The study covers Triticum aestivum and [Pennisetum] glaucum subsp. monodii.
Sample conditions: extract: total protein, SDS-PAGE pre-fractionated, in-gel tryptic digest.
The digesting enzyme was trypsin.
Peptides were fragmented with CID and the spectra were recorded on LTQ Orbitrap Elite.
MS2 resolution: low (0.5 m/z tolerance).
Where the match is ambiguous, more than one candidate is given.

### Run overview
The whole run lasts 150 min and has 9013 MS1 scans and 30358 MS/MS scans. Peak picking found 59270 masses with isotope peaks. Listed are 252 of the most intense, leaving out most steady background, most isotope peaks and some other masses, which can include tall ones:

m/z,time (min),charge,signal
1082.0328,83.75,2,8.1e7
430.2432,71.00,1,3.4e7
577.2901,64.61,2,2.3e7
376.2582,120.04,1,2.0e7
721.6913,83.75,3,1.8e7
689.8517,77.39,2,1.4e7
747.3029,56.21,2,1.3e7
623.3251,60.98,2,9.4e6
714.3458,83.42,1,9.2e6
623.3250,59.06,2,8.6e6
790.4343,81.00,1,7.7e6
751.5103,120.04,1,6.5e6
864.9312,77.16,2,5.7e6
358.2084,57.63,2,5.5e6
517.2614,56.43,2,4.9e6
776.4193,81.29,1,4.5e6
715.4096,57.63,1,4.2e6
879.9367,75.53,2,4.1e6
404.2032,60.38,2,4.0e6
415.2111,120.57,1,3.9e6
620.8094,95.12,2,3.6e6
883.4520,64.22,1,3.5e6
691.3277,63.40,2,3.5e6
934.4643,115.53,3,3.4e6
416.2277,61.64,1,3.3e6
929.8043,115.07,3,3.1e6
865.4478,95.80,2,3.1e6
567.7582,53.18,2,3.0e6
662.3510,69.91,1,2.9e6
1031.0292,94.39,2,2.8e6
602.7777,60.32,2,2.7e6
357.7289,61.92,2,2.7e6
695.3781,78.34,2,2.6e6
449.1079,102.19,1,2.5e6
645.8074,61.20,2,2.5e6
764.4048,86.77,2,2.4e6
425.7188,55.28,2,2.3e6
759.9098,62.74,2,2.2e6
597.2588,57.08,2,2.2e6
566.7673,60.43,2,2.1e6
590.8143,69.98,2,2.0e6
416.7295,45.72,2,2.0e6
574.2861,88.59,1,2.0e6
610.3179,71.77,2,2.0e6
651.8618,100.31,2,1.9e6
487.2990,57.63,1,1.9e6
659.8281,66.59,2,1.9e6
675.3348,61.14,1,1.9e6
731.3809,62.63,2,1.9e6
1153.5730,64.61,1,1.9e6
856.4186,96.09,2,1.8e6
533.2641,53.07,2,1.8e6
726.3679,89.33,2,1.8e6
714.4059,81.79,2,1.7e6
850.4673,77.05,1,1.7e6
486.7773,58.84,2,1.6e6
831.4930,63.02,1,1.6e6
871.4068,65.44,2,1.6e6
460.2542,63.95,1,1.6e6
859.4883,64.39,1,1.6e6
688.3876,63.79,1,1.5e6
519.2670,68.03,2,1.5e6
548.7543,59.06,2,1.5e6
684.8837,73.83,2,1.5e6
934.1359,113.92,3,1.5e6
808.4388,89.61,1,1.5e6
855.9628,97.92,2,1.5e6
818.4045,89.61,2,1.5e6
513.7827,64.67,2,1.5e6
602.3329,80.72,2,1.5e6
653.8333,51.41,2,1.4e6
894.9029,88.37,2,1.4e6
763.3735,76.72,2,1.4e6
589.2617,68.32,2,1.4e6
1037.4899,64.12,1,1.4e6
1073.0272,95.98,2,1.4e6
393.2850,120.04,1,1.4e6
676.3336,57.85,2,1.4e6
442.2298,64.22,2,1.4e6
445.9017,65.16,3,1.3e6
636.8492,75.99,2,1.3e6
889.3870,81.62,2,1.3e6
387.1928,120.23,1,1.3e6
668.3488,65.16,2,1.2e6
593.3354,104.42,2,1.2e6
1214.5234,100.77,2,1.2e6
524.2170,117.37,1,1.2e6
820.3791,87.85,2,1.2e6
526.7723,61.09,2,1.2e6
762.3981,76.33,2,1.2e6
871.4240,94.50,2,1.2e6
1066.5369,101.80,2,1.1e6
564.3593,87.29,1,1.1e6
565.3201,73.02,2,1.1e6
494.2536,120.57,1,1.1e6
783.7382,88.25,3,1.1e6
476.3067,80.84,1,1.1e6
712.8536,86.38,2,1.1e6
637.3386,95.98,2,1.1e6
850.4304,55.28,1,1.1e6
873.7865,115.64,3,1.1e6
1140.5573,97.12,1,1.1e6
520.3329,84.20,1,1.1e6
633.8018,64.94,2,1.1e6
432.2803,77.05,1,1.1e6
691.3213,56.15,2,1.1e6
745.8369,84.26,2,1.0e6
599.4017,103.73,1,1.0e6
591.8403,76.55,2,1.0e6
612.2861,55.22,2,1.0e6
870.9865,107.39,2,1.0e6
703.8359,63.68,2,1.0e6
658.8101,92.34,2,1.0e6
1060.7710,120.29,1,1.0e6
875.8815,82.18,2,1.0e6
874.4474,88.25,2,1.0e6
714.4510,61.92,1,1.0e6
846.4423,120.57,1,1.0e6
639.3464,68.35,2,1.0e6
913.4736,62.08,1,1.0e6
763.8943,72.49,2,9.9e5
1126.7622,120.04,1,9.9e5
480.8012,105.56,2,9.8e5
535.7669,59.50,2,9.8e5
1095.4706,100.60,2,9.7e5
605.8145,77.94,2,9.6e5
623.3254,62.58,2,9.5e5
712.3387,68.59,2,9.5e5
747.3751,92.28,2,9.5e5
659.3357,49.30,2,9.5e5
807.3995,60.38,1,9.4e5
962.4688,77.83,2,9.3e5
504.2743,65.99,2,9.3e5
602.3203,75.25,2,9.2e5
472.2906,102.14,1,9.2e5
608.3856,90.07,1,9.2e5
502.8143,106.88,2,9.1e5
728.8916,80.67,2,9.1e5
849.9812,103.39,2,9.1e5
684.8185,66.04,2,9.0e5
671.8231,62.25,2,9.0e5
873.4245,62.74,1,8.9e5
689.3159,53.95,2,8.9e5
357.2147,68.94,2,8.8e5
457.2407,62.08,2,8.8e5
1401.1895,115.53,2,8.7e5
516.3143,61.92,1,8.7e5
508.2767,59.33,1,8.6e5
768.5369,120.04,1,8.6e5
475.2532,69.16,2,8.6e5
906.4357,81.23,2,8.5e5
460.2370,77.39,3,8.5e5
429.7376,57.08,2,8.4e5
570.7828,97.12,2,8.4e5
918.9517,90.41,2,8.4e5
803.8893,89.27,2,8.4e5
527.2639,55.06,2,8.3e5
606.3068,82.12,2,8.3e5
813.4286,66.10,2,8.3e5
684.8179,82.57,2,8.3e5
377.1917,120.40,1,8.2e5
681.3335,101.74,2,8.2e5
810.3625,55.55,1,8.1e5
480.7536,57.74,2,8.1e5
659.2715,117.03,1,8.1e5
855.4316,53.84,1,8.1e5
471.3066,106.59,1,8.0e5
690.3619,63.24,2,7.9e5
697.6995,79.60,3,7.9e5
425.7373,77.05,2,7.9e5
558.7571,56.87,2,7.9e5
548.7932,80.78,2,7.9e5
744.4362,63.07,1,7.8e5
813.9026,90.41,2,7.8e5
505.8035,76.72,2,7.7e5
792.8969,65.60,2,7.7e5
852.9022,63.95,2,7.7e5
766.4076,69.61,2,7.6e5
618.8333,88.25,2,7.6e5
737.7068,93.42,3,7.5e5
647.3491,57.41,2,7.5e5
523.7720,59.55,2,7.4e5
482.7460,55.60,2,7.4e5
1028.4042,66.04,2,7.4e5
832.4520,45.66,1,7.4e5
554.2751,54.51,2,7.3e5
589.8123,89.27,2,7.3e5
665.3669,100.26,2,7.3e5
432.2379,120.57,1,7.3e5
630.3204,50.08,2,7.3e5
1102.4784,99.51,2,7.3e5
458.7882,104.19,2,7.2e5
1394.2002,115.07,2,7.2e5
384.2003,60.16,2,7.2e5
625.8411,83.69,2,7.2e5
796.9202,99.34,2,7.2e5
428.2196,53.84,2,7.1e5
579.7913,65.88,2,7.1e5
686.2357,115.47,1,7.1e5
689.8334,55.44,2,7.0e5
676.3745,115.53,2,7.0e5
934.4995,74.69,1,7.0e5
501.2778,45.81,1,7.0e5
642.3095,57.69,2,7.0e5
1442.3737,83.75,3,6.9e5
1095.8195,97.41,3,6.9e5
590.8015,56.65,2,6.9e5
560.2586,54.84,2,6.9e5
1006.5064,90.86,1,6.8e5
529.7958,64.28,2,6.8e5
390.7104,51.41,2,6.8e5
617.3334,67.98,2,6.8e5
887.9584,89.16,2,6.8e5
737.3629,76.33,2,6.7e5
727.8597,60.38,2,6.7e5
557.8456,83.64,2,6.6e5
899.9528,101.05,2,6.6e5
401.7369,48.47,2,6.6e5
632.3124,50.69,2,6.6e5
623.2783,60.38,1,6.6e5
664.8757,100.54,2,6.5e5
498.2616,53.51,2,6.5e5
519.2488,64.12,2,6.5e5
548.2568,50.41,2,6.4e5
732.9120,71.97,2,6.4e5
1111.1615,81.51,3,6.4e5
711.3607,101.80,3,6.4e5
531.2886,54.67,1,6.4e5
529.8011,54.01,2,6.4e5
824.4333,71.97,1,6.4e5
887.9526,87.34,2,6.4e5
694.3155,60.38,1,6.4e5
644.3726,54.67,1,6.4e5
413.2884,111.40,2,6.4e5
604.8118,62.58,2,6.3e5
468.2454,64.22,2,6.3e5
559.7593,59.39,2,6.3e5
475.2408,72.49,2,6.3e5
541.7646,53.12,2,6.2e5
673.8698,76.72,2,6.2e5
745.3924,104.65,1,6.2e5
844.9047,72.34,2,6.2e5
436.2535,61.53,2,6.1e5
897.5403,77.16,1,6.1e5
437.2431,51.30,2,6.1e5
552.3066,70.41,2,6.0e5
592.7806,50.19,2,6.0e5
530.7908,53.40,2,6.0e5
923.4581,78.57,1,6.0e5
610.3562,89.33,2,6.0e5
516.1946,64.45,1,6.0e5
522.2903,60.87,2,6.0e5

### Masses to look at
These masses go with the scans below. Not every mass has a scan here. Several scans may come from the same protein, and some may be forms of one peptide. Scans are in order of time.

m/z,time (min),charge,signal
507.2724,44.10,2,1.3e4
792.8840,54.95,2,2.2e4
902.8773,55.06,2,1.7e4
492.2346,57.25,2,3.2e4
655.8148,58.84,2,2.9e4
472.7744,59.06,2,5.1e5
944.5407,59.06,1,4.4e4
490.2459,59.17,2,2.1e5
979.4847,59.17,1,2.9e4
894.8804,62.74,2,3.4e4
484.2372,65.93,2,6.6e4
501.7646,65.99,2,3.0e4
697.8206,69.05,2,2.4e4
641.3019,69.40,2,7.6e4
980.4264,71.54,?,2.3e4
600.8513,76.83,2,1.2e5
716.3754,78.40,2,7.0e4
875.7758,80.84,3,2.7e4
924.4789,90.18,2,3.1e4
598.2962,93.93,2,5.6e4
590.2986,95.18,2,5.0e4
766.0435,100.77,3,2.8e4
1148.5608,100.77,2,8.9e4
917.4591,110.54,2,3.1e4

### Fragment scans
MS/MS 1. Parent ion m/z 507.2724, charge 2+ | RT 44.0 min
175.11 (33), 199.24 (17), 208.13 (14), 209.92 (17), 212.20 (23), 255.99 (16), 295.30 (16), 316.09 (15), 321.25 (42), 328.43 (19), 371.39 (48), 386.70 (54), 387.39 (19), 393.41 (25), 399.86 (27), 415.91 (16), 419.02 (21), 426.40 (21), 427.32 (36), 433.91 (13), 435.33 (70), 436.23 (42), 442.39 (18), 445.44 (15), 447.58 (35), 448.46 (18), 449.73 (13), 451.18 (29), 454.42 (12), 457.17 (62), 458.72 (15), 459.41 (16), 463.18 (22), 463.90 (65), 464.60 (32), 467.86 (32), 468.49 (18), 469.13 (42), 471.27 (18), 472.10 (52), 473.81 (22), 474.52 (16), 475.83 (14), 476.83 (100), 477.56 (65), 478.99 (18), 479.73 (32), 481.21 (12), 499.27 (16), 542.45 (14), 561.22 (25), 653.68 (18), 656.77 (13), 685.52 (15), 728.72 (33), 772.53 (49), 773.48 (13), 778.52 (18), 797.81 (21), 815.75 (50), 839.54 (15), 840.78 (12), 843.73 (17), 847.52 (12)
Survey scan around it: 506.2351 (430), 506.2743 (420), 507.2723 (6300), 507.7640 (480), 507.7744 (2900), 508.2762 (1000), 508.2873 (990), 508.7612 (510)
Candidates:
  [Carbamyl]-TPSGEKPVR - 0.70
  TPSGEK[Carbamyl]PVR - 0.05
From: Malate dehydrogenase (CFC21_006430, A0A9R1DBY9, Triticum aestivum), if the peptide is right
Explained peaks (top candidate): [(175.11, "y1"), (371.39, "y3"), (386.70, "y7++"), (435.33, "y8++"), (499.27, "y4"), (685.52, "y6"), (772.53, "y7"), (773.48, "y7 iso1"), (839.54, "b8")]

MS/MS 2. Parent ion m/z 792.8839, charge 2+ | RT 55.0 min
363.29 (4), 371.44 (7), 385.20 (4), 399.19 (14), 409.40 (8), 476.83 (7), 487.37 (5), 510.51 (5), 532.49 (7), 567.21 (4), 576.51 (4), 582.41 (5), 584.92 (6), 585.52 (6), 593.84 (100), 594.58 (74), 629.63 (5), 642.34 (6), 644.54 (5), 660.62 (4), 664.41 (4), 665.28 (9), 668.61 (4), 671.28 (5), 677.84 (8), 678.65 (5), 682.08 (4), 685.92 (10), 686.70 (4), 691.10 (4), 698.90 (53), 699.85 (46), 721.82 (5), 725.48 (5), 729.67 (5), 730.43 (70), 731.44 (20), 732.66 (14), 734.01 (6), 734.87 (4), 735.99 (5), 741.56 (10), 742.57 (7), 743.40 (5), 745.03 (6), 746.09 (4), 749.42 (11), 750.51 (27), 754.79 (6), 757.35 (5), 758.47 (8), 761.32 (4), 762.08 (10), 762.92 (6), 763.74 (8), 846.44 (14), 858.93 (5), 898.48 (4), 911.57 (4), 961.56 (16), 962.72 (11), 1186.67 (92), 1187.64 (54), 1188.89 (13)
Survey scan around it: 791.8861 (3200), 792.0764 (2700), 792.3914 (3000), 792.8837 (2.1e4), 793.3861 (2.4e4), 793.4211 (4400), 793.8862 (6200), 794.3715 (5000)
Candidates:
  TSPIPQDDAQGQATR - 0.99
From: DNA-directed RNA polymerase subunit beta (LOC123122719, A0A341W6K0, Triticum aestivum)
Explained peaks: [(399.19, "b4"), (532.49, "y5"), (593.84, "y11++"), (642.34, "y6-H2O"), (698.90, "y13++"), (846.44, "y8"), (961.56, "y9"), (962.72, "y9 iso1"), (1186.67, "y11"), (1187.64, "y11 iso1")]

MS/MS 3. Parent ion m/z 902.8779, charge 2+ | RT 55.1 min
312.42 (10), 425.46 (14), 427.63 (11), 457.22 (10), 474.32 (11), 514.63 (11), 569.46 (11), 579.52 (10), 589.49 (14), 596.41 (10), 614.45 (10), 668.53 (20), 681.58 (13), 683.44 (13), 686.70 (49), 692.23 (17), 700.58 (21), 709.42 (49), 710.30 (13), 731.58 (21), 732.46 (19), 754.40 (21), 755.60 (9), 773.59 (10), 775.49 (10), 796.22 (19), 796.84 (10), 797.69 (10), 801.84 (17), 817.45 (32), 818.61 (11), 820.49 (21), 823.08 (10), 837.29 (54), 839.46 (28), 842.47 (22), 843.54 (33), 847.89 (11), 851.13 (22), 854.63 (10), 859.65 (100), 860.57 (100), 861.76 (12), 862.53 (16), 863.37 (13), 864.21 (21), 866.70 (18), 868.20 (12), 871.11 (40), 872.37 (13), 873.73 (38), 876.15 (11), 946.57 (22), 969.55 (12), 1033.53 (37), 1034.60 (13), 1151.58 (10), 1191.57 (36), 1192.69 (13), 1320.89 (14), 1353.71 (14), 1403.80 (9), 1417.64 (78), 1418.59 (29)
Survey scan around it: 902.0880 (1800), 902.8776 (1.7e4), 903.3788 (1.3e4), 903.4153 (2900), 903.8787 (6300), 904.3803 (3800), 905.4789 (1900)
Candidates:
  MAGGAPESASESM[Oxidation]SYASR - 0.99
From: non-specific serine/threonine protein kinase (LOC123077295, A0A3B6GNC2, Triticum aestivum)
Explained peaks: [(457.22, "a6"), (596.41, "b7-H2O or y11++"), (614.45, "b7"), (683.44, "b8-H2O"), (709.42, "y13++"), (754.40, "b9-H2O"), (755.60, "b9-H2O iso1"), (773.59, "y15++"), (817.45, "y7"), (818.61, "y7 iso1"), (837.29, "y17++"), (946.57, "y8"), (1033.53, "y9"), (1034.60, "y9 iso1"), (1191.57, "y11"), (1192.69, "y11 iso1"), (1417.64, "y13"), (1418.59, "y13 iso1")]

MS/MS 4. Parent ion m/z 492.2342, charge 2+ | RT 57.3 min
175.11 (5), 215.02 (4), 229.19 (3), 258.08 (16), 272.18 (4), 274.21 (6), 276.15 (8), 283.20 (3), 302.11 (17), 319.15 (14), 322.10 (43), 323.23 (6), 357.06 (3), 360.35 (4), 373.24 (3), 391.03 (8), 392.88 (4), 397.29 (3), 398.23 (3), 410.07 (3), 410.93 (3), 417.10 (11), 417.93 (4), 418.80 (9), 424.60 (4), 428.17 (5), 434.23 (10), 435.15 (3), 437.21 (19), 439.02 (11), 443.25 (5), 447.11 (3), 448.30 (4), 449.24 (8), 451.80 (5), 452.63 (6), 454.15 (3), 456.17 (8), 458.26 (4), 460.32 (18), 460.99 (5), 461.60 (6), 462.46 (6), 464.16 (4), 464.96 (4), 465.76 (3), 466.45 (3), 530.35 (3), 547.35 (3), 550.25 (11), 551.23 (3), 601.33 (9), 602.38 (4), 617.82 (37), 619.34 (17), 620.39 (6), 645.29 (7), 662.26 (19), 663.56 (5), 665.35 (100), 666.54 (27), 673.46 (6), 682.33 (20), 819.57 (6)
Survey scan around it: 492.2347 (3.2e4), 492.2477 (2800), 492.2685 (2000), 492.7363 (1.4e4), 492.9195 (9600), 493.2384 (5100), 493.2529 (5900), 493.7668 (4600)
Candidates:
  FK[Carbamyl]DIDM[Oxidation]R - 0.90
From: 40S ribosomal protein S16 (LOC123096534, W5DS33, Triticum aestivum)
Explained peaks: [(175.11, "y1"), (302.11, "b2-NH3"), (319.15, "b2"), (322.10, "y2"), (417.10, "b3-NH3"), (417.93, "b3-NH3 iso1"), (418.80, "y6++"), (434.23, "b3"), (435.15, "b3 iso1"), (437.21, "y3"), (530.35, "b4-NH3"), (547.35, "b4"), (550.25, "y4"), (551.23, "y4 iso1"), (645.29, "b5-NH3"), (662.26, "b5"), (665.35, "y5"), (666.54, "y5 iso1")]

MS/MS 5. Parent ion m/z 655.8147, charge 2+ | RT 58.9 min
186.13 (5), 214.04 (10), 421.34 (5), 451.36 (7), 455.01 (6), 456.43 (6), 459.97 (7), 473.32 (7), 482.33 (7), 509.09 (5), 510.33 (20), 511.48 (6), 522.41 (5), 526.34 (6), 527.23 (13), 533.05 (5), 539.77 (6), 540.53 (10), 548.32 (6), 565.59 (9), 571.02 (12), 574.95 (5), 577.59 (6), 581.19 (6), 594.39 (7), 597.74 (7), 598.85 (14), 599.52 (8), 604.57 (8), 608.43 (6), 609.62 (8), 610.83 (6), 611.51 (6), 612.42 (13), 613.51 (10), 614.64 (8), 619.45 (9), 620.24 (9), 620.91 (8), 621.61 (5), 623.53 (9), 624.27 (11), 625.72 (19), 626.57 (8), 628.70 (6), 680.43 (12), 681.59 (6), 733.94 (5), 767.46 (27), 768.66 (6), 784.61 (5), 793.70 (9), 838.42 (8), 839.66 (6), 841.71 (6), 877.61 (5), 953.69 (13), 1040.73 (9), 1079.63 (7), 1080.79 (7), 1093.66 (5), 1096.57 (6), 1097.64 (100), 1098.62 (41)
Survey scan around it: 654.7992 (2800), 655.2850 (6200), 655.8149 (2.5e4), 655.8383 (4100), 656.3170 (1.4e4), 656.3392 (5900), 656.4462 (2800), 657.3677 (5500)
Candidates:
  NVGSDASAVYEAK - 0.99
From: Subtilisin-like protease (CFC21_094022, A0A9R1LM86, Triticum aestivum)
Explained peaks: [(186.13, "a2"), (214.04, "b2"), (456.43, "b5-NH3"), (473.32, "b5"), (510.33, "y4"), (511.48, "y4 iso1"), (526.34, "b6-H2O"), (527.23, "b6-NH3"), (540.53, "y11-H2O++"), (598.85, "y12++"), (609.62, "y5"), (680.43, "y6"), (681.59, "y6 iso1"), (767.46, "y7"), (838.42, "y8"), (953.69, "y9"), (1040.73, "y10"), (1079.63, "y11-H2O"), (1093.66, "b11"), (1097.64, "y11"), (1098.62, "y11 iso1")]

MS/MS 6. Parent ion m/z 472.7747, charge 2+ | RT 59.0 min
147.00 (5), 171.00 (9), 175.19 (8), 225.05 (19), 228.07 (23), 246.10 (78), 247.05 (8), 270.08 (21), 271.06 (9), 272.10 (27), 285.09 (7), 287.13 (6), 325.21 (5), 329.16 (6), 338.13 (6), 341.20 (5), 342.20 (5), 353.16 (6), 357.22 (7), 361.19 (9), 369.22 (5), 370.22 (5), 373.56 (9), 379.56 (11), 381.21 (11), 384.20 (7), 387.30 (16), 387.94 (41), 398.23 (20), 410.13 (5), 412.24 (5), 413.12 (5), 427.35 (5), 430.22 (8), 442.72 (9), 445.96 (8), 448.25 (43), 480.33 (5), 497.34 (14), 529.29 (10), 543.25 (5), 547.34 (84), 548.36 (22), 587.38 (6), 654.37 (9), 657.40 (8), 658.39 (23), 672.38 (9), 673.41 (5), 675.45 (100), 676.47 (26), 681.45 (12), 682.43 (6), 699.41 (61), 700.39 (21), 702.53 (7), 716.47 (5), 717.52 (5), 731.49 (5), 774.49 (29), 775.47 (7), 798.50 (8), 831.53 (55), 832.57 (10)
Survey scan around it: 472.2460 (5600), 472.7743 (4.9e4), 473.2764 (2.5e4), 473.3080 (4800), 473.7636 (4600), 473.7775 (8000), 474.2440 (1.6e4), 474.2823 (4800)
Candidates:
  LGVQVSDVK - 0.99
From: Malate dehydrogenase (CFC21_006430, A0A9R1DBY9, Triticum aestivum)
Explained peaks: [(147.00, "y1"), (171.00, "b2"), (246.10, "y2"), (270.08, "b3"), (361.19, "y3"), (381.21, "b4-NH3"), (387.94, "y7++"), (398.23, "b4"), (430.22, "y4-H2O"), (448.25, "y4"), (480.33, "b5-NH3"), (497.34, "b5"), (529.29, "y5-H2O"), (547.34, "y5"), (548.36, "y5 iso1"), (657.40, "y6-H2O"), (658.39, "y6-NH3"), (675.45, "y6"), (676.47, "y6 iso1"), (681.45, "b7-H2O"), (699.41, "b7"), (700.39, "b7 iso1"), (774.49, "y7"), (775.47, "y7 iso1"), (798.50, "b8"), (831.53, "y8"), (832.57, "y8 iso1")]

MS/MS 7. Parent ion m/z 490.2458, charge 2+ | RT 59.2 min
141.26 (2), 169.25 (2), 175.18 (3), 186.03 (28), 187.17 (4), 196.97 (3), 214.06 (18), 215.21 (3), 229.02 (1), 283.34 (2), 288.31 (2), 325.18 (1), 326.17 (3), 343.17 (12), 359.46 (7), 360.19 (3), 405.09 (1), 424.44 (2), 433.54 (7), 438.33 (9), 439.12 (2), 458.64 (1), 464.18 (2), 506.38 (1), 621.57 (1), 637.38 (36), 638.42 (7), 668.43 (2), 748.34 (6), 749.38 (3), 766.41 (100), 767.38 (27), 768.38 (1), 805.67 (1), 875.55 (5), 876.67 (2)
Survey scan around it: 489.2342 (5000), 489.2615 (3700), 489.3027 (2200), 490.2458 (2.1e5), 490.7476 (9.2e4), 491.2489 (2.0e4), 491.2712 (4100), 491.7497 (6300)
Candidates:
  NVEYDAIR - 0.99
From: ATP synthase subunit gamma, mitochondrial (LOC123116987, A0A3B5YVX6, Triticum aestivum)
Explained peaks: [(175.18, "y1"), (186.03, "a2"), (214.06, "b2"), (325.18, "b3-H2O"), (326.17, "b3-NH3"), (343.17, "b3"), (359.46, "y3"), (433.54, "y7++"), (637.38, "y5"), (638.42, "y5 iso1"), (748.34, "y6-H2O"), (766.41, "y6"), (767.38, "y6 iso1")]

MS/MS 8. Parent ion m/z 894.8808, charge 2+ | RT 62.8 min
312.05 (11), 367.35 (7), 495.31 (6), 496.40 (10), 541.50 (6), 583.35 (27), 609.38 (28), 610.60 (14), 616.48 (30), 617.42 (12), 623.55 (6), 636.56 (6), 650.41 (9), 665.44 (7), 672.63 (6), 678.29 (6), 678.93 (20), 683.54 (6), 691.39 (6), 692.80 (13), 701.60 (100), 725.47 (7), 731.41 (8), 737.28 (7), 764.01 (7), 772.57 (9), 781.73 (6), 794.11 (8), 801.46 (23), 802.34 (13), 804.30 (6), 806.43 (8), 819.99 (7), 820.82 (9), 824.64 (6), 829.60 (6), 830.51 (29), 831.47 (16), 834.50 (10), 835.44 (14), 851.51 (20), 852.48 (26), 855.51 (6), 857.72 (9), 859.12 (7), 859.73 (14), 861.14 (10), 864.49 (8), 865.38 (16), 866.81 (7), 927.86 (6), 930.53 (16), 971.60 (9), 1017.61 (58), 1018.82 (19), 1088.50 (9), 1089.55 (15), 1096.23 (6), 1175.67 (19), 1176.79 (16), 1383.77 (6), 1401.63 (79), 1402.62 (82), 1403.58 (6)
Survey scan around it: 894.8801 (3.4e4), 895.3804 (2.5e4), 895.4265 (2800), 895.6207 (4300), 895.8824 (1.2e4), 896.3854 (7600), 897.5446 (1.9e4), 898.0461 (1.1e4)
Compared with scan 3, the neutral mass is about 15.99 Da lighter. Moved by the same mass: that scan's y7 to 801.46, y8 to 930.53, y9 to 1017.61, y11 to 1175.67, y13 to 1401.63.
Candidates:
  MAGGAPESASESMSYASR - 0.99
From: non-specific serine/threonine protein kinase (LOC123077295, A0A3B6GNC2, Triticum aestivum)
Explained peaks: [(496.40, "y4"), (583.35, "y5"), (683.54, "b8-H2O"), (701.60, "y13++ or b8"), (772.57, "b9"), (794.11, "y16++"), (801.46, "y7"), (802.34, "y7 iso1"), (829.60, "y17++"), (859.73, "b10"), (930.53, "y8"), (1017.61, "y9"), (1088.50, "y10"), (1175.67, "y11"), (1176.79, "y11 iso1"), (1383.77, "y13-H2O"), (1401.63, "y13"), (1402.62, "y13 iso1")]

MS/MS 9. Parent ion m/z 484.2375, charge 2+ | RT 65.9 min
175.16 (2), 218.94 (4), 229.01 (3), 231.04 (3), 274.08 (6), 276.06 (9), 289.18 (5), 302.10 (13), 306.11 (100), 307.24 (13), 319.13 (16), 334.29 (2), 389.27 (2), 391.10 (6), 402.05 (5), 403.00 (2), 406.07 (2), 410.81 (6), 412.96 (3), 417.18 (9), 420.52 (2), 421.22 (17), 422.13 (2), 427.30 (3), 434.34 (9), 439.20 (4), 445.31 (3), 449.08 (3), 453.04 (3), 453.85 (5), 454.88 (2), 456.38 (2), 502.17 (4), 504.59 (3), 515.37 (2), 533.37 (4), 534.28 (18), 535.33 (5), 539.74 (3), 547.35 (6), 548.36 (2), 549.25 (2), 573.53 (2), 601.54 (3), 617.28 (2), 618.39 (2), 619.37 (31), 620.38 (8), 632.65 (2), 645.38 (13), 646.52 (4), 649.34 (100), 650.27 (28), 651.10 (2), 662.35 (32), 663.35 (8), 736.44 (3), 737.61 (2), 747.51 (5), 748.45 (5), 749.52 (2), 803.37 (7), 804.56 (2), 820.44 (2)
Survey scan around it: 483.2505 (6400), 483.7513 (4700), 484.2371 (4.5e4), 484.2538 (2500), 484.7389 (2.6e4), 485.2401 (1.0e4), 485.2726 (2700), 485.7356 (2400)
Compared with scan 4, the neutral mass is about 15.99 Da lighter. The peaks in common include that scan's b2, b3, b4, b5 and y1. Shifted by that mass: scan 4's y2 to 306.11, y3 to 421.22, y4 to 534.28, y5 to 649.34.
Candidates:
  FK[Carbamyl]DIDMR - 0.90
From: 40S ribosomal protein S16 (LOC123096534, W5DS33, Triticum aestivum)
Explained peaks: [(175.16, "y1"), (289.18, "y2-NH3"), (302.10, "b2-NH3"), (306.11, "y2"), (319.13, "b2"), (417.18, "b3-NH3"), (421.22, "y3"), (422.13, "y3 iso1"), (434.34, "b3"), (534.28, "y4"), (535.33, "y4 iso1"), (547.35, "b4"), (548.36, "b4 iso1"), (645.38, "b5-NH3"), (646.52, "b5-NH3 iso1"), (649.34, "y5"), (650.27, "y5 iso1"), (662.35, "b5"), (663.35, "b5 iso1"), (803.37, "y6-NH3"), (804.56, "y6-NH3 iso1"), (820.44, "y6")]

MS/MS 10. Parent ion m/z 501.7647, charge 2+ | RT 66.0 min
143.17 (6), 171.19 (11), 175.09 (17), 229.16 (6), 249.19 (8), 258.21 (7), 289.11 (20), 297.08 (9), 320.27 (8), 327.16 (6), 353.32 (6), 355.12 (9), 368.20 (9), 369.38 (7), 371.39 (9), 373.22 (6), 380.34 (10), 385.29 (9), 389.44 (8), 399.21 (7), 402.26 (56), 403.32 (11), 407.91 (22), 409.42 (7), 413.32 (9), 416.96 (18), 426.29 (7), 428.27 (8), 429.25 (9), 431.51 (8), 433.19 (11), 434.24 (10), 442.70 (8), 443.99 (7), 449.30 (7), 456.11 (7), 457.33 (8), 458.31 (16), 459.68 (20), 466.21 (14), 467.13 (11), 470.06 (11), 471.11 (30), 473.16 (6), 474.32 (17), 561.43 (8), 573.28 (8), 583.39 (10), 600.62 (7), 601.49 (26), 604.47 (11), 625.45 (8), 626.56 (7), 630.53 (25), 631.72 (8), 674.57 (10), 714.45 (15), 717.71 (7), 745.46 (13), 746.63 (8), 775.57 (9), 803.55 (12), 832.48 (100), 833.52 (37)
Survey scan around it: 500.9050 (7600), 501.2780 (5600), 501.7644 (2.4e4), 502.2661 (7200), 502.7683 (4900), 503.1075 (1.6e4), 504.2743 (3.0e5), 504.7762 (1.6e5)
Candidates:
  GISDEVLNR - 0.99
From: Subtilisin-like protease (CFC21_096171, A0A9R1MY54, Triticum aestivum)
Explained peaks: [(143.17, "a2"), (171.19, "b2"), (175.09, "y1"), (258.21, "b3"), (289.11, "y2"), (373.22, "b4"), (385.29, "y3-NH3"), (402.26, "y3"), (403.32, "y3 iso1"), (416.96, "y7++"), (573.28, "a6"), (583.39, "b6-H2O"), (601.49, "b6"), (630.53, "y5"), (631.72, "y5 iso1"), (714.45, "b7"), (745.46, "y6"), (832.48, "y7"), (833.52, "y7 iso1")]

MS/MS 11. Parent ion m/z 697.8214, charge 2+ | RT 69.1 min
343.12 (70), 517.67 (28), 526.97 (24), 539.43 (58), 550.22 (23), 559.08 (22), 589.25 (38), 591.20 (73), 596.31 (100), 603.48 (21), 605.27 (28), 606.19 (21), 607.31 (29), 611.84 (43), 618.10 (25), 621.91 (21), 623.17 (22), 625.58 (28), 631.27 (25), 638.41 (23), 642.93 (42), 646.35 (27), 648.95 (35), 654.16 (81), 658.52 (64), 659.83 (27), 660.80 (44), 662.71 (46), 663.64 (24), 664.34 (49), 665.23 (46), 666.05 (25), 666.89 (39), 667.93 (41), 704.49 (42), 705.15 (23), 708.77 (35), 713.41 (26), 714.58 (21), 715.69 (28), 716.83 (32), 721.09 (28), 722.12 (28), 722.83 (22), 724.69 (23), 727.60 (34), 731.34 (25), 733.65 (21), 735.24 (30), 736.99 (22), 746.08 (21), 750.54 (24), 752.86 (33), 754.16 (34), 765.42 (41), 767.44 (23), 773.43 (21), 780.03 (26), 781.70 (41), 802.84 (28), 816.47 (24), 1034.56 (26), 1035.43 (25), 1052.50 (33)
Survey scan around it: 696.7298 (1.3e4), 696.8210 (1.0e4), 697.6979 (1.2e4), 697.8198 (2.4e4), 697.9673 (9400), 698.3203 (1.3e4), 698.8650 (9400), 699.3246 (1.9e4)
Candidates:
  SFDDNGYGPVPAR - 0.65
From: Subtilisin-like protease (CFC21_096171, A0A9R1MY54, Triticum aestivum), if the peptide is right
Explained peaks: [(343.12, "y3"), (539.43, "y5"), (596.31, "y6"), (816.47, "y8"), (1034.56, "b10-H2O"), (1052.50, "b10")]

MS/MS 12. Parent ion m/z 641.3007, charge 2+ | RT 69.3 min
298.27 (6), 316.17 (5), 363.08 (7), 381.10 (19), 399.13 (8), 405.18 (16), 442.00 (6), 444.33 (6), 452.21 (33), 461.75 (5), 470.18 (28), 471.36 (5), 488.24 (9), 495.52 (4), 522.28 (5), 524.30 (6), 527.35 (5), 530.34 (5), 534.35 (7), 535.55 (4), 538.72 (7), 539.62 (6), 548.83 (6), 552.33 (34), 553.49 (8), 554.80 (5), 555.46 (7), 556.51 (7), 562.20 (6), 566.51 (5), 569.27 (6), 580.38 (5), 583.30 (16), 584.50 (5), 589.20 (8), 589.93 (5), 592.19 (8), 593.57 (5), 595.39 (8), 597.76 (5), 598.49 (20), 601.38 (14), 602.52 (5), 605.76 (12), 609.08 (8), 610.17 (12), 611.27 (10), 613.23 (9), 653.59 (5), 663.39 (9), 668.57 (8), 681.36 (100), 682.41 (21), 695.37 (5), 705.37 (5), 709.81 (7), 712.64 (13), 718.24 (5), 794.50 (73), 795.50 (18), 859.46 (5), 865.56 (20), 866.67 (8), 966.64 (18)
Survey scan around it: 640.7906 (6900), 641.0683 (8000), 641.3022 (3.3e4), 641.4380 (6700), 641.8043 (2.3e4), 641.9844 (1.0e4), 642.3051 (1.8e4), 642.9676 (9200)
Candidates:
  EGETAIEFTER - 0.99
From: Phospholipid/glycerol acyltransferase domain-containing protein (CAMPLR22A2D_LOCUS2099, A0A7H4LFV1, Triticum aestivum)
Explained peaks: [(298.27, "b3-H2O"), (316.17, "b3"), (399.13, "b4-H2O"), (405.18, "y3"), (470.18, "b5-H2O"), (471.36, "b5-H2O iso1"), (488.24, "b5"), (534.35, "y4-H2O"), (552.33, "y4"), (553.49, "y4 iso1"), (583.30, "b6-H2O"), (584.50, "b6-H2O iso1"), (601.38, "b6"), (602.52, "b6 iso1"), (663.39, "y5-H2O"), (681.36, "y5"), (682.41, "y5 iso1"), (794.50, "y6"), (795.50, "y6 iso1"), (859.46, "b8-H2O"), (865.56, "y7"), (866.67, "y7 iso1"), (966.64, "y8")]

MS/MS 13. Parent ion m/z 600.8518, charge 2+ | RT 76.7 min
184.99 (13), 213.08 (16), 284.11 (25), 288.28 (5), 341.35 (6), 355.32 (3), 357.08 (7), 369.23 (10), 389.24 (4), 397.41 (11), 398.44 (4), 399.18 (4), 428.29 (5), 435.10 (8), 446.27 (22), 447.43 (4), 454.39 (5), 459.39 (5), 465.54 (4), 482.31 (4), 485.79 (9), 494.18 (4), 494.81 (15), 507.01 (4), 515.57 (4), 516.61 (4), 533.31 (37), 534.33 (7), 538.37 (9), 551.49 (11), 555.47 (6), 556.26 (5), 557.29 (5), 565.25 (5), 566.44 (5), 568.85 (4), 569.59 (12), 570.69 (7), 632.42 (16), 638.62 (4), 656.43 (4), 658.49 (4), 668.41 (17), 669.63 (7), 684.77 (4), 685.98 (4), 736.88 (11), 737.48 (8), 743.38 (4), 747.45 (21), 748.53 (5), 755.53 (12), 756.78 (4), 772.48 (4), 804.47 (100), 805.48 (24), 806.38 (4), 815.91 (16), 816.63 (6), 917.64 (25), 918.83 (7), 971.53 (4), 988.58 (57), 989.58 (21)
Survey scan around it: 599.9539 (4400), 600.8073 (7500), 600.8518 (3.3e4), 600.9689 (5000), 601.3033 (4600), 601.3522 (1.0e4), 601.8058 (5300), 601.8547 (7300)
Candidates:
  VIALGDVSGTIR - 0.99
From: Glutamate dehydrogenase (CFC21_031017, A0A9R1EW62, Triticum aestivum)
Explained peaks: [(213.08, "b2"), (284.11, "b3"), (288.28, "y2"), (369.23, "a4"), (389.24, "y3"), (397.41, "b4"), (398.44, "b4 iso1"), (428.29, "y4-H2O"), (446.27, "y4"), (447.43, "y4 iso1"), (454.39, "b5"), (494.81, "y10++"), (533.31, "y5"), (534.33, "y5 iso1"), (551.49, "y11++ or b6-H2O"), (569.59, "b6"), (632.42, "y6"), (668.41, "b7"), (737.48, "b8-H2O"), (747.45, "y7"), (748.53, "y7 iso1"), (755.53, "b8"), (804.47, "y8"), (805.48, "y8 iso1"), (917.64, "y9"), (918.83, "y9 iso1"), (971.53, "y10-NH3"), (988.58, "y10"), (989.58, "y10 iso1")]

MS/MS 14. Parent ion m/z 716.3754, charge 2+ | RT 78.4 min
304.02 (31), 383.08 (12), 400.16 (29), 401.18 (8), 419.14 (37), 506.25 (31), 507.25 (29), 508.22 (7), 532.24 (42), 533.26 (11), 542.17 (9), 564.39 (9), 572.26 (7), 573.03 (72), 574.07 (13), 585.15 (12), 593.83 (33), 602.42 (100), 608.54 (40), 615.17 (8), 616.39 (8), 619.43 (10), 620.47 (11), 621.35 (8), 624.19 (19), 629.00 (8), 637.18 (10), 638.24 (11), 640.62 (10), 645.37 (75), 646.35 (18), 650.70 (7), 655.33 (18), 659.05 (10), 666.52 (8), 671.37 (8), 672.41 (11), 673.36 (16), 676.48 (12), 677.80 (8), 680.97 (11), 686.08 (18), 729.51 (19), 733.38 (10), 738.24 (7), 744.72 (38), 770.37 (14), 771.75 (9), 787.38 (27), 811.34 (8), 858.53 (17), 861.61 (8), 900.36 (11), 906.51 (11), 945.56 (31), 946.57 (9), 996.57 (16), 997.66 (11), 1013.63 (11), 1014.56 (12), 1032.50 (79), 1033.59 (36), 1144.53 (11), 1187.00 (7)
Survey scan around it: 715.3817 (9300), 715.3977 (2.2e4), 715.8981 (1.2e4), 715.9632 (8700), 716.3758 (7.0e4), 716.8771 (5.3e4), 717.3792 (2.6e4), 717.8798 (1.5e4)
Candidates:
  DIK[Carbamyl]SSNVLLDER - 0.90
From: non-specific serine/threonine protein kinase (LOC123077295, A0A3B6GNC2, Triticum aestivum)
Explained peaks: [(304.02, "y2"), (383.08, "b3-NH3"), (400.16, "b3"), (419.14, "y3"), (532.24, "y4"), (533.26, "y4 iso1"), (602.42, "y10++"), (645.37, "y5"), (646.35, "y5 iso1"), (659.05, "y11++"), (671.37, "b6-NH3"), (770.37, "b7-NH3"), (787.38, "b7"), (858.53, "y7"), (900.36, "b8"), (945.56, "y8"), (946.57, "y8 iso1"), (996.57, "b9-NH3"), (997.66, "b9-NH3 iso1"), (1013.63, "b9"), (1032.50, "y9"), (1033.59, "y9 iso1")]

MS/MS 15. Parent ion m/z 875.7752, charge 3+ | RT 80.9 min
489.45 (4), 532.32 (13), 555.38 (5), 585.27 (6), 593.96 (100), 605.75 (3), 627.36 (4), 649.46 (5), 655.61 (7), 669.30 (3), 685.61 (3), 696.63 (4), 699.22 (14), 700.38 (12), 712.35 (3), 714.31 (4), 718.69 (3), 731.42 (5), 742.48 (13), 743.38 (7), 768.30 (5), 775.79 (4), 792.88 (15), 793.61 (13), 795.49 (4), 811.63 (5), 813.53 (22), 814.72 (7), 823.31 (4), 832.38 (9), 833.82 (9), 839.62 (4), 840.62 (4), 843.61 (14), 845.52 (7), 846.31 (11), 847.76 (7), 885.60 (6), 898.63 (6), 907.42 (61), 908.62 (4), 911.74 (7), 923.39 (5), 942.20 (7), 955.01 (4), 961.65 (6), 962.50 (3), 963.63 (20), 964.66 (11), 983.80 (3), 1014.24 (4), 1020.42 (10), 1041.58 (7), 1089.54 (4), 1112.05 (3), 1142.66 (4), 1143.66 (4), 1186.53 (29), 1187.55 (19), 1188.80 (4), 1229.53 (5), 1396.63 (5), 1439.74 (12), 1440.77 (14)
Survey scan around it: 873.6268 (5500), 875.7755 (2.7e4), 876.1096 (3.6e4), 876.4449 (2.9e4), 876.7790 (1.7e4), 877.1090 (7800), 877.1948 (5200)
Compared with scan 2, this peptide measures about 1040.55 Da heavier. Shared peaks include that scan's y5, y8, y11, y11++ and y13++. Moved by the same mass: that scan's b4 to 1439.74 (b14 here).
Candidates:
  VSGEDVIIGK[Carbamyl]TSPIPQDDAQGQATR - 0.90
From: DNA-directed RNA polymerase subunit beta (LOC123122719, A0A341W6K0, Triticum aestivum)
Explained peaks: [(532.32, "y5"), (593.96, "y11++"), (699.22, "y13++"), (731.42, "y7"), (742.48, "y14++"), (792.88, "y15++"), (795.49, "b8-H2O"), (813.53, "b8"), (814.72, "b8 iso1"), (846.31, "y8"), (907.42, "y17++"), (963.63, "y18++"), (1020.42, "y19++"), (1041.58, "b10"), (1089.54, "y10"), (1142.66, "b11"), (1186.53, "y11"), (1187.55, "y11 iso1"), (1396.63, "y13"), (1439.74, "b14"), (1440.77, "b14 iso1")]

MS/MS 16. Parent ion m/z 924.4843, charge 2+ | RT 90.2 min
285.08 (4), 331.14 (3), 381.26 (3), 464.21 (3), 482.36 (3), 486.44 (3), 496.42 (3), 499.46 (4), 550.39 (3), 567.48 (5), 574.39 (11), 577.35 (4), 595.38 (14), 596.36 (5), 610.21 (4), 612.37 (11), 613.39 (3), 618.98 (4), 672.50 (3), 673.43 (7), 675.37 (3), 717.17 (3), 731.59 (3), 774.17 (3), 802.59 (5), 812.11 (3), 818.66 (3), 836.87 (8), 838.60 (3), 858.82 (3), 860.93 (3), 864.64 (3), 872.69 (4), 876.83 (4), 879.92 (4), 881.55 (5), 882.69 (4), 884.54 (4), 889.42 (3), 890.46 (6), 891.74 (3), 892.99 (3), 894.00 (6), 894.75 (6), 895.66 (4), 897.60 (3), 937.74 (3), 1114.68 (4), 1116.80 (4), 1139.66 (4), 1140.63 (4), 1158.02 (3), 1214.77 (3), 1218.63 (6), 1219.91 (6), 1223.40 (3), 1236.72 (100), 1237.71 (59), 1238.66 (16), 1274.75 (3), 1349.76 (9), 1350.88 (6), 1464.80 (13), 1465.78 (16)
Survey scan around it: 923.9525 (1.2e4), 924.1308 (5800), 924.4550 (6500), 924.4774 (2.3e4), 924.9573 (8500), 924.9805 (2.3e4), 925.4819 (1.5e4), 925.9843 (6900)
Candidates:
  NLGVDLPSDTYVSQALR - 0.90
From: Fe2OG dioxygenase domain-containing protein (LOC123093679, A0A3B6IWJ7, Triticum aestivum)
Explained peaks: [(285.08, "b3"), (482.36, "b5-NH3"), (574.39, "y5"), (595.38, "b6-NH3"), (596.36, "b6-NH3 iso1"), (612.37, "b6"), (613.39, "b6 iso1"), (618.98, "y11++"), (673.43, "y6"), (675.37, "y12++"), (1139.66, "y10"), (1218.63, "y11-H2O"), (1236.72, "y11"), (1237.71, "y11 iso1"), (1274.75, "b12"), (1349.76, "y12"), (1350.88, "y12 iso1"), (1464.80, "y13")]

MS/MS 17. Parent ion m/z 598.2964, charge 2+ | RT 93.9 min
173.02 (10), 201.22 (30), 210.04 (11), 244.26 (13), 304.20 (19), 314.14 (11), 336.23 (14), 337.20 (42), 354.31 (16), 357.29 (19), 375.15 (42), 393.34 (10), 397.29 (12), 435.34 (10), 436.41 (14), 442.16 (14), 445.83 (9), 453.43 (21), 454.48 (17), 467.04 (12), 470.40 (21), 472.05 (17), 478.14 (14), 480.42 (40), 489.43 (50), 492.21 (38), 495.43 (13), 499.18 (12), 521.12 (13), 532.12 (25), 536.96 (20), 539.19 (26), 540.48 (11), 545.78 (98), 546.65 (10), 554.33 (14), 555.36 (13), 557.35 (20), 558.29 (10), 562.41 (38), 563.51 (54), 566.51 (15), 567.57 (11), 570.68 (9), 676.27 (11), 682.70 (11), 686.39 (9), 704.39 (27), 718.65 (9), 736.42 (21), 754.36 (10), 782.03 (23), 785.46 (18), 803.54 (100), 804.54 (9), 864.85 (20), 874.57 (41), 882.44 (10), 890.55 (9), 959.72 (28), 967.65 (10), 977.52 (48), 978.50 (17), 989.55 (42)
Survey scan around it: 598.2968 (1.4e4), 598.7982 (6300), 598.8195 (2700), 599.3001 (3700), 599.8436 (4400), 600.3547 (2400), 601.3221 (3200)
Candidates:
  TVIQDFVADTS - 0.99
From: a variant or close relative of Subtilisin-like protease (CFC21_096171, A0A9R1MY54, Triticum aestivum)
Explained peaks: [(201.22, "b2"), (304.20, "y3-H2O"), (314.14, "b3"), (375.15, "y4-H2O"), (393.34, "y4"), (492.21, "y5"), (557.35, "b5"), (686.39, "b6-H2O"), (704.39, "b6"), (754.36, "y7"), (785.46, "b7-H2O"), (803.54, "b7"), (804.54, "b7 iso1"), (874.57, "b8"), (882.44, "y8"), (989.55, "b9")]

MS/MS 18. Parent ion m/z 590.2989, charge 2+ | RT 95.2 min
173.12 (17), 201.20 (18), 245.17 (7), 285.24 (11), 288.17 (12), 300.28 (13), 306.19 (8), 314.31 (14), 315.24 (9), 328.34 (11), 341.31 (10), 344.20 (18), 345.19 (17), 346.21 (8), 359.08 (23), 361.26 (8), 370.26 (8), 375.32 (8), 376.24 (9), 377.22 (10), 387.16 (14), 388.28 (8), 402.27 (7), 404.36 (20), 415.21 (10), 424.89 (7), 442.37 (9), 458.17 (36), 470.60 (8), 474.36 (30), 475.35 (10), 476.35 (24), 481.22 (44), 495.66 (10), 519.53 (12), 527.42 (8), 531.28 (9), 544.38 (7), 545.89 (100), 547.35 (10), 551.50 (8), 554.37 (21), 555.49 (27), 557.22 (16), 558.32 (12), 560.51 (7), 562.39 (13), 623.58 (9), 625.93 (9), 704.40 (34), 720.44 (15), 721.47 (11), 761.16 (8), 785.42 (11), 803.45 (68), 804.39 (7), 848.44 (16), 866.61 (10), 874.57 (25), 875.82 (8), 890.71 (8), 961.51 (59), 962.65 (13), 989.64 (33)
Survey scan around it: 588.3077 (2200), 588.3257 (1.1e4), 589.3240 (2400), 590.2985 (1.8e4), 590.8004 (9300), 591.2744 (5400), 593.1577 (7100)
Candidates:
  TVIQDFVADTA - 0.99
From: Subtilisin-like protease (CFC21_096171, A0A9R1MY54, Triticum aestivum)
Explained peaks: [(173.12, "a2 or y2-H2O"), (201.20, "b2"), (288.17, "y3-H2O"), (306.19, "y3"), (314.31, "b3"), (377.22, "y4"), (442.37, "b4"), (476.35, "y5"), (704.40, "b6"), (720.44, "y7-H2O"), (785.42, "b7-H2O"), (803.45, "b7"), (804.39, "b7 iso1"), (848.44, "y8-H2O"), (866.61, "y8"), (874.57, "b8"), (989.64, "b9")]

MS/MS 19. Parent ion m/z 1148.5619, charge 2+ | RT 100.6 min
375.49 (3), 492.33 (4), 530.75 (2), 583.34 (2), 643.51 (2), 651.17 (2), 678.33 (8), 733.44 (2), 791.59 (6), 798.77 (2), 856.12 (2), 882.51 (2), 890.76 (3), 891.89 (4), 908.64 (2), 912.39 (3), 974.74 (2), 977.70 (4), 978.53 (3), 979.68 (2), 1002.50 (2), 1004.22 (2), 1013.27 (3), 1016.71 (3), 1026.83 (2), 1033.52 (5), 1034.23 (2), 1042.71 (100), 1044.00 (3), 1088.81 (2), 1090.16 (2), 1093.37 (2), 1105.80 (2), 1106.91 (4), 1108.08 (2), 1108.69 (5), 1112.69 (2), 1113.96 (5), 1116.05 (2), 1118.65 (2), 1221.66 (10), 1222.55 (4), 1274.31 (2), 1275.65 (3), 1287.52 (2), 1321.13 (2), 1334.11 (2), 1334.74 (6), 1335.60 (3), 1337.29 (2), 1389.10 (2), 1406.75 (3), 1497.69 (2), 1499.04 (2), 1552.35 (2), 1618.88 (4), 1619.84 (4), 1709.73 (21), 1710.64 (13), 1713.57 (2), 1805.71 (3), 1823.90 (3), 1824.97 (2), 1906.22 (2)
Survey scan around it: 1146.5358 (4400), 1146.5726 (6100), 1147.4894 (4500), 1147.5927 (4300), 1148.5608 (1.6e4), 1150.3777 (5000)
Candidates:
  LVPYNPDYLDESVLWTESR - 0.99
From: Stress responsive protein (A0A3B6C098, Triticum aestivum)
Explained peaks: [(492.33, "y4"), (678.33, "y5"), (791.59, "y6"), (890.76, "y7"), (977.70, "y8"), (978.53, "y8 iso1"), (1042.71, "y17++"), (1221.66, "y10"), (1222.55, "y10 iso1"), (1334.74, "y11"), (1335.60, "y11 iso1"), (1406.75, "b12"), (1618.88, "b14"), (1619.84, "b14 iso1"), (1709.73, "y14"), (1710.64, "y14 iso1"), (1823.90, "y15"), (1824.97, "y15 iso1")]

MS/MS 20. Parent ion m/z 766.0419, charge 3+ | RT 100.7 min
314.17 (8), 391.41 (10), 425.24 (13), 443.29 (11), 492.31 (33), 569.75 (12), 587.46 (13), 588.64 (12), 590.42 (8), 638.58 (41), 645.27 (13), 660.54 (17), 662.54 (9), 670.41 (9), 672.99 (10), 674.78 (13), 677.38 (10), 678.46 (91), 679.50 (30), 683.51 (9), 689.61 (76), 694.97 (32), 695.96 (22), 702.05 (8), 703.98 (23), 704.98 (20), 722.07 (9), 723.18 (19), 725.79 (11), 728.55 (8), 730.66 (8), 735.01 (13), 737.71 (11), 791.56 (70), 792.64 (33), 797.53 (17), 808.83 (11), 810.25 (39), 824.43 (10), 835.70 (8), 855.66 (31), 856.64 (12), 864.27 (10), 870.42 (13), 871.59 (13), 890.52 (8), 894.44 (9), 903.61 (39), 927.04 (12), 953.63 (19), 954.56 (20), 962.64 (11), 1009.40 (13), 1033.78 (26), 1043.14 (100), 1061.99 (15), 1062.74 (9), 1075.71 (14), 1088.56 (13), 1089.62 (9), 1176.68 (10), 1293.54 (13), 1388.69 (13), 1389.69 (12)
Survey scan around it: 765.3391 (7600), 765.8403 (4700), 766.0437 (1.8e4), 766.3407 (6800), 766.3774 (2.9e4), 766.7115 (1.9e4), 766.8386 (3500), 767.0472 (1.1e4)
The same neutral mass as scan 19, at another charge and at about the same time. Shared peaks include scan 19's y4, y5, y6 and y7.
Candidates:
  LVPYNPDYLDESVLWTESR - 0.90
From: Stress responsive protein (A0A3B6C098, Triticum aestivum)
Explained peaks: [(391.41, "y3"), (492.31, "y4"), (587.46, "b5"), (660.54, "b11++ or y5-H2O"), (678.46, "y5"), (679.50, "y5 iso1"), (694.97, "b12-H2O++"), (703.98, "b12++"), (791.56, "y6"), (792.64, "y6 iso1"), (810.25, "b14++"), (855.66, "y14++"), (890.52, "y7"), (953.63, "b16++"), (962.64, "b8"), (1061.99, "b18++"), (1075.71, "b9")]

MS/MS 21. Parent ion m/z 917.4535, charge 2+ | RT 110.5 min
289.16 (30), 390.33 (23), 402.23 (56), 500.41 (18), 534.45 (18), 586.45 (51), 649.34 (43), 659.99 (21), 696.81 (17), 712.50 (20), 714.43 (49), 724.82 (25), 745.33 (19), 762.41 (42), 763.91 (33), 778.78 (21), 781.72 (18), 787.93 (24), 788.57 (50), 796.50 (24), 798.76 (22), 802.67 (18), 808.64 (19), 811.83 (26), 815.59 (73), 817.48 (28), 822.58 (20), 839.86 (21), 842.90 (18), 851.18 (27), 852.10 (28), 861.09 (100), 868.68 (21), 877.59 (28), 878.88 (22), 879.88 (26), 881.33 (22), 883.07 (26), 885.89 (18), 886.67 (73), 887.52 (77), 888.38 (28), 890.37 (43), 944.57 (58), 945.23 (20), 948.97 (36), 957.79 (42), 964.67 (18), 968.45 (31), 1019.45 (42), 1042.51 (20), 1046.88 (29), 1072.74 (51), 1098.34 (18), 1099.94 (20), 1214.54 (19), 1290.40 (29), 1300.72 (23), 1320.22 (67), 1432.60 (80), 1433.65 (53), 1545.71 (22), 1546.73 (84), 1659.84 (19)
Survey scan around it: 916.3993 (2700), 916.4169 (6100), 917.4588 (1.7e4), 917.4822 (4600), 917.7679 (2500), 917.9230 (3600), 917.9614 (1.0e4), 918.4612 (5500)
Candidates: none found

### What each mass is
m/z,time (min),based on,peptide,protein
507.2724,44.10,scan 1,[Carbamyl]-TPSGEKPVR (uncertain),"Malate dehydrogenase (A0A9R1DBY9), if the peptide is right"
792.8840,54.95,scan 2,TSPIPQDDAQGQATR,DNA-directed RNA polymerase subunit beta (A0A341W6K0)
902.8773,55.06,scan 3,MAGGAPESASESM[Oxidation]SYASR,non-specific serine/threonine protein kinase (A0A3B6GNC2)
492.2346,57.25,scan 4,FK[Carbamyl]DIDM[Oxidation]R,40S ribosomal protein S16 (W5DS33)
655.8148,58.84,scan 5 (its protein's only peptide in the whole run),NVGSDASAVYEAK,Subtilisin-like protease (A0A9R1LM86) (rests on one peptide)
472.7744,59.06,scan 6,LGVQVSDVK,Malate dehydrogenase (A0A9R1DBY9)
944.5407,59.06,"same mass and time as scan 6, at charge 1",LGVQVSDVK,Malate dehydrogenase (A0A9R1DBY9)
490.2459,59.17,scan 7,NVEYDAIR,"ATP synthase subunit gamma, mitochondrial (A0A3B5YVX6)"
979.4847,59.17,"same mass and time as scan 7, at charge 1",NVEYDAIR,"ATP synthase subunit gamma, mitochondrial (A0A3B5YVX6)"
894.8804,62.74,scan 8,MAGGAPESASESMSYASR,non-specific serine/threonine protein kinase (A0A3B6GNC2)
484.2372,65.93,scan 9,FK[Carbamyl]DIDMR,40S ribosomal protein S16 (W5DS33)
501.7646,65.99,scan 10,GISDEVLNR,Subtilisin-like protease (A0A9R1MY54)
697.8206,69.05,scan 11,SFDDNGYGPVPAR (uncertain),"Subtilisin-like protease (A0A9R1MY54), if the peptide is right"
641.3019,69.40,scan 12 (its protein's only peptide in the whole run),EGETAIEFTER,Phospholipid/glycerol acyltransferase domain-containing protein (A0A7H4LFV1) (rests on one peptide)
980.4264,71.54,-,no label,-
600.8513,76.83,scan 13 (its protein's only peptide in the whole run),VIALGDVSGTIR,Glutamate dehydrogenase (A0A9R1EW62) (rests on one peptide)
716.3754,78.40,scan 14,DIK[Carbamyl]SSNVLLDER,non-specific serine/threonine protein kinase (A0A3B6GNC2)
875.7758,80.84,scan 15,VSGEDVIIGK[Carbamyl]TSPIPQDDAQGQATR,DNA-directed RNA polymerase subunit beta (A0A341W6K0)
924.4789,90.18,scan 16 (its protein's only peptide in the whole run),NLGVDLPSDTYVSQALR,Fe2OG dioxygenase domain-containing protein (A0A3B6IWJ7) (rests on one peptide)
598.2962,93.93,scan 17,TVIQDFVADTS,a variant or close relative of Subtilisin-like protease (A0A9R1MY54)
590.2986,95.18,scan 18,TVIQDFVADTA,Subtilisin-like protease (A0A9R1MY54)
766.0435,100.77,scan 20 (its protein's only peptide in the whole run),LVPYNPDYLDESVLWTESR,Stress responsive protein (A0A3B6C098) (rests on one peptide)
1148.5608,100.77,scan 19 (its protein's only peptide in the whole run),LVPYNPDYLDESVLWTESR,Stress responsive protein (A0A3B6C098) (rests on one peptide)
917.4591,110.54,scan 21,no label,-

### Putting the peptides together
- Scans 2 and 15: 2 peptides of DNA-directed RNA polymerase subunit beta (LOC123122719, A0A341W6K0, Triticum aestivum). These scans cover residues 900-924 of its 1221 residues.
- Scans 3, 8 and 14: 2 peptides of non-specific serine/threonine protein kinase (LOC123077295, A0A3B6GNC2, Triticum aestivum). These scans cover residues 761-772 and 913-930 of its 957 residues.
- Scans 10, 17 and 18: 3 peptides of Subtilisin-like protease (CFC21_096171, A0A9R1MY54, Triticum aestivum) or of its close relatives. Scan 11 may belong here too.